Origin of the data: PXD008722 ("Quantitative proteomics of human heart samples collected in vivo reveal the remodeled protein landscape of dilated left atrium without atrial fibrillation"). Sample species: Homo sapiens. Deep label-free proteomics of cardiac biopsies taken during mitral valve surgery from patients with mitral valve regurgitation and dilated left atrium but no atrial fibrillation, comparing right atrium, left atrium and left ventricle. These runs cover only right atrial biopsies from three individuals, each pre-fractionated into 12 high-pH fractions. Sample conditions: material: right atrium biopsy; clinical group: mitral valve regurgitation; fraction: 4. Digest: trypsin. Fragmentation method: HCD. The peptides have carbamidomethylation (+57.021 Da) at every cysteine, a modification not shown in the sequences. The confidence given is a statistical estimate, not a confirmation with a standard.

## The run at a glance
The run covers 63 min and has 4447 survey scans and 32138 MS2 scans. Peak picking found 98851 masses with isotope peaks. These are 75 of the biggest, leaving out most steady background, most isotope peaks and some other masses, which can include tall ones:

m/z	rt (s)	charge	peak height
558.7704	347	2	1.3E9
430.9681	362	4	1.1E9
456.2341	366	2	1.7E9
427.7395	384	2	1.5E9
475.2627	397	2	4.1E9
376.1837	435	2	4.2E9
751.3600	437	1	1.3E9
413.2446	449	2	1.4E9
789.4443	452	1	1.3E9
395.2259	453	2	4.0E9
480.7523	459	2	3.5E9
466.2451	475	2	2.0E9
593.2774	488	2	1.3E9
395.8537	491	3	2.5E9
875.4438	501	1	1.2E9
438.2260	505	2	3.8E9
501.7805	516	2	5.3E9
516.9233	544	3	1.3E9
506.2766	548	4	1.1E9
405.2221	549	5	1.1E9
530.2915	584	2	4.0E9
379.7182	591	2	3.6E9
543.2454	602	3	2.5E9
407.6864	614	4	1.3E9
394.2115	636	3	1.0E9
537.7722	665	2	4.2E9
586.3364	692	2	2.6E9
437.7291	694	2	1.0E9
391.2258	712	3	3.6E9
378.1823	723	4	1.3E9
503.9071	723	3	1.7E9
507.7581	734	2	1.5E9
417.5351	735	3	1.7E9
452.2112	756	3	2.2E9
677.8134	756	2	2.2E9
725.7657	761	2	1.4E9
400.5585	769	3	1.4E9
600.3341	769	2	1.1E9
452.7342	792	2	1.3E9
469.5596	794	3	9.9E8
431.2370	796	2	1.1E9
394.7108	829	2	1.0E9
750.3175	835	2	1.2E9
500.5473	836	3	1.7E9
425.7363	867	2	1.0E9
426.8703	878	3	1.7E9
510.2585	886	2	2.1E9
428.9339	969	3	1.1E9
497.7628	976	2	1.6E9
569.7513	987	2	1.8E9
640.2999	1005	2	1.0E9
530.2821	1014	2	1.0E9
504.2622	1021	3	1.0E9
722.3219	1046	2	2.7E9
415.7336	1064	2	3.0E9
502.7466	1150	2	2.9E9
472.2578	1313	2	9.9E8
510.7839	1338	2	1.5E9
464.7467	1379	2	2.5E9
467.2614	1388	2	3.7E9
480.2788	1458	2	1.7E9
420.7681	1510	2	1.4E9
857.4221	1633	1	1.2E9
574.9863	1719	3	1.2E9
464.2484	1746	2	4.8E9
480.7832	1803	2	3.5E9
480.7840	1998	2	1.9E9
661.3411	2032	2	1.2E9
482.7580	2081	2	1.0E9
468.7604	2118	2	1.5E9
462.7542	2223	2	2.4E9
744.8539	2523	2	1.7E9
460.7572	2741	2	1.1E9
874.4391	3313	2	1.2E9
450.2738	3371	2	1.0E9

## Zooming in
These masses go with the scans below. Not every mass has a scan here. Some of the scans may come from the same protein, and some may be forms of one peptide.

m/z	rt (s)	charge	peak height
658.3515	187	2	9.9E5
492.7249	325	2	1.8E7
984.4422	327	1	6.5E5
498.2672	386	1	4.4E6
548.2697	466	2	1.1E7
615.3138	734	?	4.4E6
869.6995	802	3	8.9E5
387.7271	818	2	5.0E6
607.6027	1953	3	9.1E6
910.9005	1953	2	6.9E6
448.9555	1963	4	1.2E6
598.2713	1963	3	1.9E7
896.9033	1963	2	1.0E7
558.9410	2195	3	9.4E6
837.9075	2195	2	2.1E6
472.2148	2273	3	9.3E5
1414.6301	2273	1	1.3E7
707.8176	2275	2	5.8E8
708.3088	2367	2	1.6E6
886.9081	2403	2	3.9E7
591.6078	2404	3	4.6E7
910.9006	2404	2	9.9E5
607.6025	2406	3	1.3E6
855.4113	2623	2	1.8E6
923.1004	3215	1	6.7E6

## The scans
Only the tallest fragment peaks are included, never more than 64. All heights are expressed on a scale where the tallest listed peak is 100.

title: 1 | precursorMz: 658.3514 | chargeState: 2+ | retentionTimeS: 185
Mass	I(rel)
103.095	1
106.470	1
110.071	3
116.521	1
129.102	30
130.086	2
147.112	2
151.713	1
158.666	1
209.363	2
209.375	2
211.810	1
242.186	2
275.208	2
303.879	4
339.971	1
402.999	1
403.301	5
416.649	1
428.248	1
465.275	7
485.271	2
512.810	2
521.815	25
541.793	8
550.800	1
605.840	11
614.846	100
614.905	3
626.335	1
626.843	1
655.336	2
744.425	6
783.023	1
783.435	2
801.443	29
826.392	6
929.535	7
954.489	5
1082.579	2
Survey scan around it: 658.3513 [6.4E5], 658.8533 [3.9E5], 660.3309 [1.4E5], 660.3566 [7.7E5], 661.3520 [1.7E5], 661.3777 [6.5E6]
Rank 1: no peptide assigned

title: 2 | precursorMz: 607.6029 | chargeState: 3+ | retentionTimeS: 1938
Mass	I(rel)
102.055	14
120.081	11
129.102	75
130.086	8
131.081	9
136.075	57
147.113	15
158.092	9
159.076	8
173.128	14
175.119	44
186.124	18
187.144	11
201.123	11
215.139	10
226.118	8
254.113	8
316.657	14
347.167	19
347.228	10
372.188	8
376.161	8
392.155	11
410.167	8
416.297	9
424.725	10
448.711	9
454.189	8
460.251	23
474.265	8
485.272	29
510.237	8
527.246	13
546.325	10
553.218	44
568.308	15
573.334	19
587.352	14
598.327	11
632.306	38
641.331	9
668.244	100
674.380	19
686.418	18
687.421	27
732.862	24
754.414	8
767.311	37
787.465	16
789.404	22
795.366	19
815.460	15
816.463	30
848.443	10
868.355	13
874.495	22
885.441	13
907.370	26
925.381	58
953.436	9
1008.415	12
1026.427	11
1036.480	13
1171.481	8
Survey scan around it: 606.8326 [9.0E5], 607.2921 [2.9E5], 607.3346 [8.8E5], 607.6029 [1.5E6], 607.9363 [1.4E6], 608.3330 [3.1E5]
Rank 1: KGADIM[+15.9949]YTGTVDCW[+31.9898]R
Match probability: 0.90
Lower-ranked matches: nothing close
Fragment ions:
- 120.081: b3-18^2
- 131.081: TG-28 internal
- 136.075: immonium Y
- 158.092: y1-17
- 159.076: TG internal
- 173.128: TV-28 internal
- 175.119: y1
- 186.124: b2
- 201.123: TV internal
- 316.657: b6^2
- 372.188: b4
- 376.161: y2-17
- 448.711: b8^2
- 454.189: y7-18^2
- 485.272: b5
- 553.218: y3
- 568.308: b6-64
- 632.306: b6
- 668.244: y4
- 767.311: y5
- 795.366: b7
- 868.355: y6
- 907.370: y7-18
- 925.381: y7
- 953.436: b9
- 1008.415: y8-18
- 1026.427: y8
- 1036.480: b10-18
- 1171.481: y9-18

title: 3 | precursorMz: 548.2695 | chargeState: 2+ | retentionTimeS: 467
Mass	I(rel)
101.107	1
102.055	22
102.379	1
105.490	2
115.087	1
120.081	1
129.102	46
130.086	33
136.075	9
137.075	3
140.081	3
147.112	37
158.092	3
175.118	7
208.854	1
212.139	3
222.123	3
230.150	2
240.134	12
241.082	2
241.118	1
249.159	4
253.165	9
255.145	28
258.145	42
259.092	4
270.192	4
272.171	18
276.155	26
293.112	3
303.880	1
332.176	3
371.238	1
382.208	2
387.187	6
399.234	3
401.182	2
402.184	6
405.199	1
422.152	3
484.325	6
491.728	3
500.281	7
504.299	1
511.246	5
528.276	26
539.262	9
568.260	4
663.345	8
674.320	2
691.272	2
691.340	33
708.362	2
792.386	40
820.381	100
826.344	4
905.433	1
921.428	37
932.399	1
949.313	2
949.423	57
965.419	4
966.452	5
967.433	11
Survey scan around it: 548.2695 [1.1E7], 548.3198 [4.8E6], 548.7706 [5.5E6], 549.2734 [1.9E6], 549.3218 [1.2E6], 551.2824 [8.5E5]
Rank 1: IREEYEEK
Match probability: 0.99
Lower-ranked matches: nothing close
Fragment ions:
- 101.107: immonium K
- 102.055: immonium E
- 129.102: y1-18
- 130.086: y1-17
- 136.075: immonium Y
- 147.112: y1
- 241.082: EE-18 internal
- 253.165: b2-17
- 258.145: y2-18
- 259.092: EE internal
- 270.192: b2
- 276.155: y2
- 293.112: EY internal
- 371.238: a3
- 382.208: b3-17
- 387.187: y3-18
- 399.234: b3
- 402.184: b6-17^2
- 405.199: y3
- 422.152: EEY internal
- 491.728: y7^2
- 500.281: a4
- 511.246: b4-17
- 528.276: b4
- 539.262: precursor-18^2
- 568.260: y4
- 663.345: a5
- 691.340: b5
- 792.386: a6
- 820.381: b6
- 826.344: y6
- 921.428: a7
- 932.399: b7-17
- 949.423: b7
- 965.419: y7-17

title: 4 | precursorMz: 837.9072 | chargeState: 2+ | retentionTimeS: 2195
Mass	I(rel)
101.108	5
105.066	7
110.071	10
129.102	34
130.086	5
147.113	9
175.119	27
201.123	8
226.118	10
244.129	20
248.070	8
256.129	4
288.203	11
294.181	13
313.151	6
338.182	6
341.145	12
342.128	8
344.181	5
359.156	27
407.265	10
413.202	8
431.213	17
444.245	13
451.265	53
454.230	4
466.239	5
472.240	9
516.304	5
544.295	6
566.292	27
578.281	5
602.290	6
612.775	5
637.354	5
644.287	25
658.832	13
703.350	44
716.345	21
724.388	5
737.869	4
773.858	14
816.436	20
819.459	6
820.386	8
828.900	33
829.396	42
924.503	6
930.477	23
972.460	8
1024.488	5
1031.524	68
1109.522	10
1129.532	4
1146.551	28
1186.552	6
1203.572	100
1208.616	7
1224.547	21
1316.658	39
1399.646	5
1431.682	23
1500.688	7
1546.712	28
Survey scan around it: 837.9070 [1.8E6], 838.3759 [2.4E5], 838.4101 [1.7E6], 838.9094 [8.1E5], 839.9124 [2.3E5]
Rank 1: KDDLGDTNLHDYLR
Match probability: 0.99
Lower-ranked matches: nothing close
Fragment ions:
- 101.108: a1
- 110.071: immonium H
- 175.119: y1
- 226.118: b2-18
- 244.129: b2
- 288.203: y2
- 341.145: b3-18
- 342.128: b3-17
- 359.156: b3
- 444.245: a4
- 451.265: y3
- 454.230: b4-18
- 466.239: TNLH internal
- 472.240: b4
- 566.292: y4
- 602.290: y10^2
- 612.775: b11^2
- 644.287: b6
- 658.832: y11^2
- 703.350: y5
- 716.345: y12^2
- 773.858: y13^2
- 816.436: y6
- 828.900: precursor-18^2
- 829.396: precursor-17^2
- 930.477: y7
- 972.460: b9
- 1031.524: y8
- 1109.522: b10
- 1129.532: y9-17
- 1146.551: y9
- 1186.552: y10-17
- 1203.572: y10
- 1224.547: b11
- 1316.658: y11
- 1431.682: y12
- 1500.688: b13
- 1546.712: y13

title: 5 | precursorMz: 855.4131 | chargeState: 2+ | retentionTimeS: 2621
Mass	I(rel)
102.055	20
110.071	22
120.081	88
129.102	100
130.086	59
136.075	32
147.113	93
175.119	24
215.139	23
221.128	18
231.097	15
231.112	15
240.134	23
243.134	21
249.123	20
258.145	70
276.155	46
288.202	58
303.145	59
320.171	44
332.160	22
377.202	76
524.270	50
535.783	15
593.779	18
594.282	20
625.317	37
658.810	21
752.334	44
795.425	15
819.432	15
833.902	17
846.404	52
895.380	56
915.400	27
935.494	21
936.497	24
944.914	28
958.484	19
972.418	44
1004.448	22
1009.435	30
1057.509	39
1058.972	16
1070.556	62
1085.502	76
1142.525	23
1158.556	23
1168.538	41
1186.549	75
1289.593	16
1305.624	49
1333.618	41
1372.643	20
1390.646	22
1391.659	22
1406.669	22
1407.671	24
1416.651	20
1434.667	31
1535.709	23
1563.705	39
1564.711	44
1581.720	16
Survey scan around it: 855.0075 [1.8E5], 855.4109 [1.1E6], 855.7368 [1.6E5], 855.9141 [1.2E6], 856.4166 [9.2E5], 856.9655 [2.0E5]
Rank 1: YRW[+15.9949]TEYGLTFTEK
Match probability: 0.70
Lower-ranked matches: other 0.30
Fragment ions:
- 102.055: immonium E
- 120.081: immonium F
- 129.102: y1-18
- 130.086: y1-17
- 136.075: immonium Y
- 147.113: y1
- 215.139: LT internal
- 221.128: TF-28 internal
- 231.097: TE internal
- 231.112: TF-18 internal
- 249.123: TF internal
- 258.145: y2-18
- 276.155: y2
- 303.145: b2-17
- 320.171: b2
- 377.202: y3
- 524.270: y4
- 593.779: b9^2
- 594.282: b9^2 iso1
- 625.317: y5
- 752.334: b5
- 795.425: y7
- 846.404: precursor-18^2
- 915.400: b6
- 958.484: y8
- 972.418: b7
- 1057.509: a8
- 1085.502: b8
- 1158.556: a9
- 1168.538: b9-18
- 1186.549: b9
- 1305.624: a10
- 1333.618: b10
- 1372.643: y11-18
- 1390.646: y11
- 1391.659: y11 iso1
- 1406.669: a11
- 1407.671: a11 iso1
- 1416.651: b11-18
- 1434.667: b11
- 1535.709: a12
- 1563.705: b12
- 1564.711: b12 iso1

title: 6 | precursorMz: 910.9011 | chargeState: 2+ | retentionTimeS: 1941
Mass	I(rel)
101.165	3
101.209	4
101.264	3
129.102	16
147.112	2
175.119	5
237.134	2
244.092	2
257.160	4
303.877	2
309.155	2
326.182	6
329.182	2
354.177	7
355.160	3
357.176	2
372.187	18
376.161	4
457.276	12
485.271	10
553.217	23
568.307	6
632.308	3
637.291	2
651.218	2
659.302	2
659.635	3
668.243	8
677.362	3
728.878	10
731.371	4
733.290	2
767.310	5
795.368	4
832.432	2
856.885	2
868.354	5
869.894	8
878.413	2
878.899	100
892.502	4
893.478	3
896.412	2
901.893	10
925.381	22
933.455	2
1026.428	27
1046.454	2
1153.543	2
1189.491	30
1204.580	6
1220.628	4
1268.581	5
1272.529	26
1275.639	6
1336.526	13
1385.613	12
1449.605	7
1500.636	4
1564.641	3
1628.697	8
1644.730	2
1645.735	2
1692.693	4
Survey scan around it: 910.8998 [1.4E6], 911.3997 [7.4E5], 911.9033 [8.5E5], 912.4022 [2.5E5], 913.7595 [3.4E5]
The same neutral mass as scan 2, in a different charge state and at about the same time. Recurring here: that scan's b7, y1, y3, y4, y5, y6, y7 and y8.
Rank 1: KGADIM[+15.9949]YTGTVDCW[+31.9898]R
Match probability: 0.90
Lower-ranked matches: nothing close
Fragment ions:
- 175.119: y1
- 244.092: GAD internal
- 257.160: b3
- 354.177: b4-18
- 355.160: b4-17
- 357.176: GADI internal
- 372.187: b4
- 376.161: y2-17
- 457.276: a5
- 485.271: b5
- 553.217: y3
- 568.307: b6-64
- 632.308: b6
- 651.218: y4-17
- 668.243: y4
- 731.371: b7-64
- 767.310: y5
- 795.368: b7
- 868.354: y6
- 878.413: b8-18
- 878.899: precursor-64^2
- 896.412: b8
- 901.893: precursor-18^2
- 925.381: y7
- 1026.428: y8
- 1153.543: b11
- 1189.491: y9
- 1204.580: b12-64
- 1268.581: b12
- 1272.529: y10-64
- 1336.526: y10
- 1385.613: y11-64
- 1449.605: y11
- 1500.636: y12-64
- 1564.641: y12
- 1628.697: y14-64
- 1692.693: y14

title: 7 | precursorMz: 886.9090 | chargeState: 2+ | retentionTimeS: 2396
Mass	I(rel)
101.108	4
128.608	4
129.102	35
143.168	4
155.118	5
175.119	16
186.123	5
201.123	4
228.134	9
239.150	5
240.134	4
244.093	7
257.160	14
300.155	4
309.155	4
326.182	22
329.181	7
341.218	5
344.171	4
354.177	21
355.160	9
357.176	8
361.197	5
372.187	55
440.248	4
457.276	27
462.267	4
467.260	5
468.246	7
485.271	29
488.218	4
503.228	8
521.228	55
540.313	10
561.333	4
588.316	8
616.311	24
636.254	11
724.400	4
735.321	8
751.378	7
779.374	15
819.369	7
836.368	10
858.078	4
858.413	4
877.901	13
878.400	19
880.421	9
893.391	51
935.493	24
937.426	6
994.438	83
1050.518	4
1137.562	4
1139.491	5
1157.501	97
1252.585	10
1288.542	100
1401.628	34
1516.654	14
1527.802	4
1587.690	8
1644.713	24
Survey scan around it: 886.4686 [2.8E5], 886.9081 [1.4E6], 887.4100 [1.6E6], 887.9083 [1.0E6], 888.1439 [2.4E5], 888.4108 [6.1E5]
Against scan 2, this peptide measures about 47.98 Da lighter. The peaks in common include that scan's b2, b4, b5 and y1.
Rank 1: KGADIMYTGTVDCWR
Match probability: 0.99
Lower-ranked matches: nothing close
Fragment ions:
- 101.108: a1
- 175.119: y1
- 186.123: b2
- 201.123: TV internal
- 239.150: b3-18
- 240.134: b3-17
- 244.093: GAD internal
- 257.160: b3
- 300.155: ADI internal
- 344.171: y2-17
- 354.177: b4-18
- 355.160: b4-17
- 357.176: GADI internal
- 361.197: y2
- 372.187: b4
- 457.276: a5
- 467.260: b5-18
- 468.246: b5-17
- 485.271: b5
- 521.228: y3
- 588.316: a6
- 616.311: b6
- 636.254: y4
- 735.321: y5
- 751.378: a7
- 779.374: b7
- 836.368: y6
- 877.901: precursor-18^2
- 878.400: precursor-17^2
- 880.421: b8
- 893.391: y7
- 994.438: y8
- 1137.562: b11
- 1139.491: y9-18
- 1157.501: y9
- 1252.585: b12
- 1288.542: y10
- 1401.628: y11
- 1516.654: y12
- 1587.690: y13
- 1644.713: y14

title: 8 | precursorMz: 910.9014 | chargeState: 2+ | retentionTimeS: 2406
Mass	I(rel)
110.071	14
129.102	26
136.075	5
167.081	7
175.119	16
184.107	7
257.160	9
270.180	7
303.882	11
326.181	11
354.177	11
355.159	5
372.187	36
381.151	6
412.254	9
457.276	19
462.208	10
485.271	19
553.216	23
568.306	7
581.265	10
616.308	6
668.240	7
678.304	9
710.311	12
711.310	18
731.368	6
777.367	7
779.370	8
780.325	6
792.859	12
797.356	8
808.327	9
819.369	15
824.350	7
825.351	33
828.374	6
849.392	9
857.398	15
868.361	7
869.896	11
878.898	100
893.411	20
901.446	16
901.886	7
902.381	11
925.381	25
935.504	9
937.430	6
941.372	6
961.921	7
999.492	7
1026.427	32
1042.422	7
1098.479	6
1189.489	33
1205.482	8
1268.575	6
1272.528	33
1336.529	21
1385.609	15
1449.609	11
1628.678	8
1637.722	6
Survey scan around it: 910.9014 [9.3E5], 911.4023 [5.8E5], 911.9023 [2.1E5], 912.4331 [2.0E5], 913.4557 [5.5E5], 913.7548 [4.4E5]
Same precursor as scan 6, but 8 min later. The peaks in common include scan 6's y3, y4, y6, y7, y8, y9, y10 and y11.
Rank 1: KGADIM[+15.9949]YTGTVDCW[+31.9898]R
Match probability: 0.90
Lower-ranked matches: nothing close
Fragment ions:
- 136.075: immonium Y
- 175.119: y1
- 257.160: b3
- 354.177: b4-18
- 355.159: b4-17
- 372.187: b4
- 457.276: a5
- 485.271: b5
- 553.216: y3
- 568.306: b6-64
- 668.240: y4
- 731.368: b7-64
- 868.361: y6
- 878.898: precursor-64^2
- 901.886: precursor-18^2
- 902.381: precursor-17^2
- 925.381: y7
- 1026.427: y8
- 1189.489: y9
- 1268.575: b12
- 1272.528: y10-64
- 1336.529: y10
- 1385.609: y11-64
- 1449.609: y11
- 1628.678: b14-18

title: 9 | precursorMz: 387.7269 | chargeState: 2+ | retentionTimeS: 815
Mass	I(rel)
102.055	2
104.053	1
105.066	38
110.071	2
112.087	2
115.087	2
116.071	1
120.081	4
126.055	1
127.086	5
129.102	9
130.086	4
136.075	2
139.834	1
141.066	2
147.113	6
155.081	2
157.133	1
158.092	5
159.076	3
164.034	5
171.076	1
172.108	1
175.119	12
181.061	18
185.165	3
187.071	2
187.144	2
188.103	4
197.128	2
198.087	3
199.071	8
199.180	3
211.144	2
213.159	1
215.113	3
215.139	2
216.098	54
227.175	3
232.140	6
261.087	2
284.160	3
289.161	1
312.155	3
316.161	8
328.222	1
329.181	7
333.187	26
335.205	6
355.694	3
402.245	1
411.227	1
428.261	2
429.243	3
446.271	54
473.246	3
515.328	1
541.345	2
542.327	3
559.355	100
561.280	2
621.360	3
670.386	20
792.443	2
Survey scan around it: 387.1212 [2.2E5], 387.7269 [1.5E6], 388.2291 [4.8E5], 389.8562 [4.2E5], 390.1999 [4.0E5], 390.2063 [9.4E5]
Rank 1: SQLLTGR
Match probability: 0.99
Lower-ranked matches: nothing close
Fragment ions:
- 112.087: immonium R-17
- 141.066: TG-18 internal
- 158.092: y1-17
- 159.076: TG internal
- 175.119: y1
- 187.144: LT-28 internal
- 188.103: a2
- 197.128: LT-18 internal
- 198.087: b2-18
- 199.071: b2-17
- 199.180: LL-28 internal
- 215.113: y2-17
- 215.139: LT internal
- 216.098: b2
- 227.175: LL internal
- 232.140: y2
- 312.155: b3-17
- 316.161: y3-17
- 328.222: LLT internal
- 329.181: b3
- 333.187: y3
- 335.205: y6-18^2
- 428.261: y4-18
- 429.243: y4-17
- 446.271: y4
- 541.345: y5-18
- 542.327: y5-17
- 559.355: y5
- 670.386: y6-17

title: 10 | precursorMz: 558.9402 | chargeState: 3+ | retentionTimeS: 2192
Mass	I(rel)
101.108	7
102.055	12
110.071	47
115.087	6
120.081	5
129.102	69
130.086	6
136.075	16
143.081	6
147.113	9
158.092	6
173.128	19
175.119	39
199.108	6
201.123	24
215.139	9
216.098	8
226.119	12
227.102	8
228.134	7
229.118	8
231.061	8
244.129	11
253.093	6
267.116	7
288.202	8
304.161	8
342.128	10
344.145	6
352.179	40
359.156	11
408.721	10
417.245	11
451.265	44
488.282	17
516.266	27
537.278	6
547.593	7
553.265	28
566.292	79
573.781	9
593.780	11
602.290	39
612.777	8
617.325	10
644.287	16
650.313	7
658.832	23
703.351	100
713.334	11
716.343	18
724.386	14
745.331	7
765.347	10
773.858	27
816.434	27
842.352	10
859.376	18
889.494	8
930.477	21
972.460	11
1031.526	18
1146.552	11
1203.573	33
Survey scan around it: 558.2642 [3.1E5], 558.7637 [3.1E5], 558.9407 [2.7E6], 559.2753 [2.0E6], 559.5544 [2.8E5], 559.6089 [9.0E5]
The same neutral mass as scan 4, in a different charge state and at about the same time. Shared peaks include that scan's y7, y8, y9, y10, y10^2, y11^2, y12^2 and y13^2.
Rank 1: KDDLGDTNLHDYLR
Match probability: 0.99
Lower-ranked matches: nothing close
Fragment ions:
- 101.108: a1
- 110.071: immonium H
- 136.075: immonium Y
- 158.092: y1-17
- 175.119: y1
- 201.123: DL-28 internal
- 216.098: TN internal
- 226.119: b2-18
- 227.102: b2-17
- 228.134: NL internal
- 229.118: DL internal
- 231.061: DD internal
- 244.129: b2
- 253.093: HD internal
- 288.202: y2
- 342.128: b3-17
- 344.145: DDL internal
- 352.179: y5^2
- 359.156: b3
- 408.721: y6^2
- 451.265: y3
- 516.266: y8^2
- 553.265: precursor-17^3
- 566.292: y4
- 573.781: y9^2
- 593.780: y10-17^2
- 602.290: y10^2
- 612.777: b11^2
- 644.287: b6
- 650.313: y11-17^2
- 658.832: y11^2
- 703.351: y5
- 716.343: y12^2
- 745.331: b7
- 765.347: y13-17^2
- 773.858: y13^2
- 816.434: y6
- 842.352: b8-17
- 859.376: b8
- 930.477: y7
- 972.460: b9
- 1031.526: y8
- 1146.552: y9
- 1203.573: y10

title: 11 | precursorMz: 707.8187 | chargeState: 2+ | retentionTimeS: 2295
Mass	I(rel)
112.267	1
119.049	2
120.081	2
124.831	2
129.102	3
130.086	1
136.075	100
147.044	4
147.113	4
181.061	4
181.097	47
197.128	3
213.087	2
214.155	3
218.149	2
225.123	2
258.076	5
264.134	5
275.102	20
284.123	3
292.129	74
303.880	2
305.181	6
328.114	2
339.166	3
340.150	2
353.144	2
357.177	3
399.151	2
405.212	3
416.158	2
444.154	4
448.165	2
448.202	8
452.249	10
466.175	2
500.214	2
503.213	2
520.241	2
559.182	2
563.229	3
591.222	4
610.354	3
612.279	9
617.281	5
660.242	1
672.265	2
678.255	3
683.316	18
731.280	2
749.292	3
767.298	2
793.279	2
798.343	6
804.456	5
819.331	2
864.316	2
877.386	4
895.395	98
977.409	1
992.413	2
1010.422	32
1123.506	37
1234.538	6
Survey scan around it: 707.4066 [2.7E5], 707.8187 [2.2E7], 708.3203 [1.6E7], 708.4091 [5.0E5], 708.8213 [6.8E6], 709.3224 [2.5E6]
Rank 1: YQIDPDACFSAK
Match probability: 0.99
Lower-ranked matches: nothing close
Fragment ions:
- 120.081: immonium F
- 129.102: y1-18
- 130.086: y1-17
- 136.075: immonium Y
- 147.113: y1
- 213.087: DP internal
- 218.149: y2
- 264.134: a2
- 275.102: b2-17
- 284.123: PDA internal
- 292.129: b2
- 305.181: y3
- 328.114: DPD internal
- 357.177: QID internal
- 399.151: DPDA internal
- 405.212: b3
- 444.154: PDAC internal
- 448.202: y8^2
- 452.249: y4
- 466.175: ACFS internal
- 503.213: b4-17
- 520.241: b4
- 591.222: PDACF internal
- 612.279: y5
- 678.255: PDACFS internal
- 683.316: y6
- 798.343: y7
- 877.386: y8-18
- 895.395: y8
- 992.413: y9-18
- 1010.422: y9
- 1123.506: y10
- 1234.538: y11-17

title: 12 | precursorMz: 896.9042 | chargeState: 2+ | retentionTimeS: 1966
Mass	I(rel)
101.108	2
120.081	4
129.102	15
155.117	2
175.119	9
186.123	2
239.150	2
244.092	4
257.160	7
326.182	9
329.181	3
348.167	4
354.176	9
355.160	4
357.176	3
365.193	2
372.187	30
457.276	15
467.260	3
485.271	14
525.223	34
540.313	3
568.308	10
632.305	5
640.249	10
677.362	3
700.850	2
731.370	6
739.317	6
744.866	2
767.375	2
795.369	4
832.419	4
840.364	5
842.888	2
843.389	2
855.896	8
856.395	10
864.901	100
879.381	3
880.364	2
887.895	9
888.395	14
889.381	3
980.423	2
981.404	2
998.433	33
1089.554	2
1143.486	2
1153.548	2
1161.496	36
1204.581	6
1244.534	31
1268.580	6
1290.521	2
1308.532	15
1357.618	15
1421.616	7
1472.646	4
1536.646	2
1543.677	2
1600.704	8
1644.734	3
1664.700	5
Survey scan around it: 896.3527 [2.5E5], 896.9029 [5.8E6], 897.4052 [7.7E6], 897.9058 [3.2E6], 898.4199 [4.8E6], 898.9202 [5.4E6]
Against scan 7, the neutral mass is about 19.99 Da heavier. Shared peaks include that scan's b2, b3, b4, b5 and y1. Moved by the same mass: that scan's y10 to 1308.532, y11 to 1421.616, y12 to 1536.646, y14 to 1664.700.
Rank 1: KGADIM[+15.9949]YTGTVDCW[+3.9949]R
Match probability: 0.90
Lower-ranked matches: nothing close
Fragment ions:
- 101.108: a1
- 175.119: y1
- 186.123: b2
- 239.150: b3-18
- 244.092: GAD internal
- 257.160: b3
- 348.167: y2-17
- 354.176: b4-18
- 355.160: b4-17
- 357.176: GADI internal
- 365.193: y2
- 372.187: b4
- 457.276: a5
- 467.260: b5-18
- 485.271: b5
- 525.223: y3
- 568.308: b6-64
- 632.305: b6
- 640.249: y4
- 731.370: b7-64
- 739.317: y5
- 767.375: a7
- 795.369: b7
- 832.419: b8-64
- 840.364: y6
- 864.901: precursor-64^2
- 879.381: b8-17
- 880.364: y7-17
- 887.895: precursor-18^2
- 888.395: precursor-17^2
- 980.423: y8-18
- 981.404: y8-17
- 998.433: y8
- 1089.554: b11-64
- 1143.486: y9-18
- 1153.548: b11
- 1161.496: y9
- 1204.581: b12-64
- 1244.534: y10-64
- 1268.580: b12
- 1290.521: y10-18
- 1308.532: y10
- 1357.618: y11-64
- 1421.616: y11
- 1472.646: y12-64
- 1536.646: y12
- 1543.677: y13-64
- 1600.704: y14-64
- 1664.700: y14

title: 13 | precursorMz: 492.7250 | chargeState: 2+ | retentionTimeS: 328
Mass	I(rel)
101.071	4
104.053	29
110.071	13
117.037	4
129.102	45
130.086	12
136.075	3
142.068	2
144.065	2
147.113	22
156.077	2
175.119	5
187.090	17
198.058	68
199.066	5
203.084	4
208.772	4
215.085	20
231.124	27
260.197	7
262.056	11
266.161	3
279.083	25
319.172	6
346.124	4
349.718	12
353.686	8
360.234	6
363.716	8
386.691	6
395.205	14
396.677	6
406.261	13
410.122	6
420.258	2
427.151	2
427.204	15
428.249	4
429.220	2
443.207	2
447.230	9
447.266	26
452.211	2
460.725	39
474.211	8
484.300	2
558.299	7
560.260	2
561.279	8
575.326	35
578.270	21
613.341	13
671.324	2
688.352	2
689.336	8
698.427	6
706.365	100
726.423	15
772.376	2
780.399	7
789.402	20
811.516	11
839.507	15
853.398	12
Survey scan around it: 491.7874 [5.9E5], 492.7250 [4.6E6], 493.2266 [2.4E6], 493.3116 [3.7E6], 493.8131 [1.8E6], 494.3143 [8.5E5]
Rank 1: MM[+15.9949]MQSGRK
Match probability: 0.99
Lower-ranked matches: nothing close
Fragment ions:
- 101.071: immonium Q
- 104.053: immonium M
- 129.102: y1-18
- 130.086: y1-17
- 147.113: y1
- 215.085: b2-64
- 279.083: b2
- 346.124: b3-64
- 353.686: y6^2
- 360.234: y3
- 395.205: y7-64^2
- 410.122: b3
- 427.204: y7^2
- 429.220: QSGR internal
- 447.266: y4
- 460.725: precursor-64^2
- 558.299: y5-17
- 575.326: y5
- 688.352: y6-18
- 689.336: y6-17
- 706.365: y6
- 789.402: y7-64
- 853.398: y7

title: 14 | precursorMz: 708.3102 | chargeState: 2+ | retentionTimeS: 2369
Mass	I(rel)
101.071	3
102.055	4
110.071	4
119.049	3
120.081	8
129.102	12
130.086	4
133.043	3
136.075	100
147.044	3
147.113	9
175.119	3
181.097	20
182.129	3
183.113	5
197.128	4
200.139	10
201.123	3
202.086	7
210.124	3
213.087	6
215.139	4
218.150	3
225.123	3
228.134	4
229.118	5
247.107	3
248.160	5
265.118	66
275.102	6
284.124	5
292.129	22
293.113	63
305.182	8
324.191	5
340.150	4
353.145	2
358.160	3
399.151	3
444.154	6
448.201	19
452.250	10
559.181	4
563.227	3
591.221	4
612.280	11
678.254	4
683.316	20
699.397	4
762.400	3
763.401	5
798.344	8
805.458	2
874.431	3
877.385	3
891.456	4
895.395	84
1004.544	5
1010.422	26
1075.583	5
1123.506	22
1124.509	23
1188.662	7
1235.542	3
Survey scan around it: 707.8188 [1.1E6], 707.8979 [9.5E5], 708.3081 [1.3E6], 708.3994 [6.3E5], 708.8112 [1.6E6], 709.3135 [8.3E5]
Against scan 11, this peptide measures about 0.98 Da heavier. The peaks in common include that scan's y4, y5, y6, y7, y8, y8^2, y9 and y10. Moved by the same mass: scan 11's b2 to 293.113.
Rank 1: YQ[+0.9840]IDPDACFSAK
Match probability: 0.98
Lower-ranked matches: nothing close
Fragment ions:
- 120.081: immonium F
- 129.102: y1-18
- 130.086: y1-17
- 133.043: immonium C(cam)
- 136.075: immonium Y
- 147.113: y1
- 200.139: y2-18
- 201.123: y2-17
- 213.087: DP internal
- 218.150: y2
- 229.118: ID internal
- 265.118: a2
- 275.102: b2-18
- 284.124: PDA internal
- 293.113: b2
- 305.182: y3
- 358.160: Q[+0.9840]ID internal
- 399.151: DPDA internal
- 444.154: PDAC internal
- 448.201: y8^2
- 452.250: y4
- 591.221: PDACF internal
- 612.280: y5
- 678.254: PDACFS internal
- 683.316: y6
- 798.344: y7
- 877.385: y8-18
- 895.395: y8
- 1010.422: y9
- 1123.506: y10
- 1124.509: y10 iso1

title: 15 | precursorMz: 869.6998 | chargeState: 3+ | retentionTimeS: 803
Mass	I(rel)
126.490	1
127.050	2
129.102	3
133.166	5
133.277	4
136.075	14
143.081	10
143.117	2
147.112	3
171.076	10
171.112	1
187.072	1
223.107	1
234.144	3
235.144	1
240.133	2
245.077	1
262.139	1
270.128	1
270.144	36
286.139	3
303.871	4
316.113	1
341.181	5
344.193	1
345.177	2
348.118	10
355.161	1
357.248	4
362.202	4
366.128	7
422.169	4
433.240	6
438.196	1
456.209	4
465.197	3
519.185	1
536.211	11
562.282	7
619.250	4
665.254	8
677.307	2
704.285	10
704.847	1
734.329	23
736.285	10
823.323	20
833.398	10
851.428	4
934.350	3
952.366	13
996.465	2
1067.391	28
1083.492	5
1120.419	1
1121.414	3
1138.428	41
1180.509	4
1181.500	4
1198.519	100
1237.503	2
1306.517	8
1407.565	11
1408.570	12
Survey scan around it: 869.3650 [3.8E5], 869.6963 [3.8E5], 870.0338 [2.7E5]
Rank 1: no peptide assigned

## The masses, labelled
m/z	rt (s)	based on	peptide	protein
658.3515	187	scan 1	no label	-
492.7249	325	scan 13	MM[+15.9949]MQSGRK	SLC25A4 (or a close relative)
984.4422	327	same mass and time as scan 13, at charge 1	MM[+15.9949]MQSGRK	SLC25A4 (or a close relative)
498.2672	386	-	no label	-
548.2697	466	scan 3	IREEYEEK	GIMAP4
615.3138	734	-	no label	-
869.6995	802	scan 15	no label	-
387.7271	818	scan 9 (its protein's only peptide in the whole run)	SQLLTGR	ARSI (or a close relative) (rests on one peptide)
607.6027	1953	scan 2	KGADIM[+15.9949]YTGTVDCW[+31.9898]R	SLC25A4 (or a close relative)
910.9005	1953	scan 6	KGADIM[+15.9949]YTGTVDCW[+31.9898]R	SLC25A4 (or a close relative)
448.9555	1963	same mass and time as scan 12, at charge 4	KGADIM[+15.9949]YTGTVDCW[+3.9949]R	SLC25A4 (or a close relative)
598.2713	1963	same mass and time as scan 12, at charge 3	KGADIM[+15.9949]YTGTVDCW[+3.9949]R	SLC25A4 (or a close relative)
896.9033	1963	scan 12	KGADIM[+15.9949]YTGTVDCW[+3.9949]R	SLC25A4 (or a close relative)
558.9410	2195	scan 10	KDDLGDTNLHDYLR	GIMAP4
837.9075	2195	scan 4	KDDLGDTNLHDYLR	GIMAP4
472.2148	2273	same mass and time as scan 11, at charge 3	YQIDPDACFSAK	VDAC1
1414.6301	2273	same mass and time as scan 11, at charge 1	YQIDPDACFSAK	VDAC1
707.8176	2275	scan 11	YQIDPDACFSAK	VDAC1
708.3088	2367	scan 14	YQ[+0.9840]IDPDACFSAK	VDAC1
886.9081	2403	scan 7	KGADIMYTGTVDCWR	SLC25A4 (or a close relative)
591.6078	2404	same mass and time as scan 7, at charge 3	KGADIMYTGTVDCWR	SLC25A4 (or a close relative)
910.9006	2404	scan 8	KGADIM[+15.9949]YTGTVDCW[+31.9898]R	SLC25A4 (or a close relative)
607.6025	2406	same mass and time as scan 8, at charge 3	KGADIM[+15.9949]YTGTVDCW[+31.9898]R	SLC25A4 (or a close relative)
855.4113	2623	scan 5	YRW[+15.9949]TEYGLTFTEK (uncertain)	VDAC1, if the peptide is right
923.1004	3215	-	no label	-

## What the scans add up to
- Scans 2, 6, 7, 8, 12 and 13: 2 peptides of ADP/ATP translocase 1 (SLC25A4, P12235). These scans cover residues 238-259 of its 298 residues. Each could also come from a close relative.
- Scans 3, 4 and 10: 2 peptides of GTPase IMAP family member 4 (GIMAP4, Q9NUV9). These scans cover residues 156-169 and 255-262 of its 329 residues.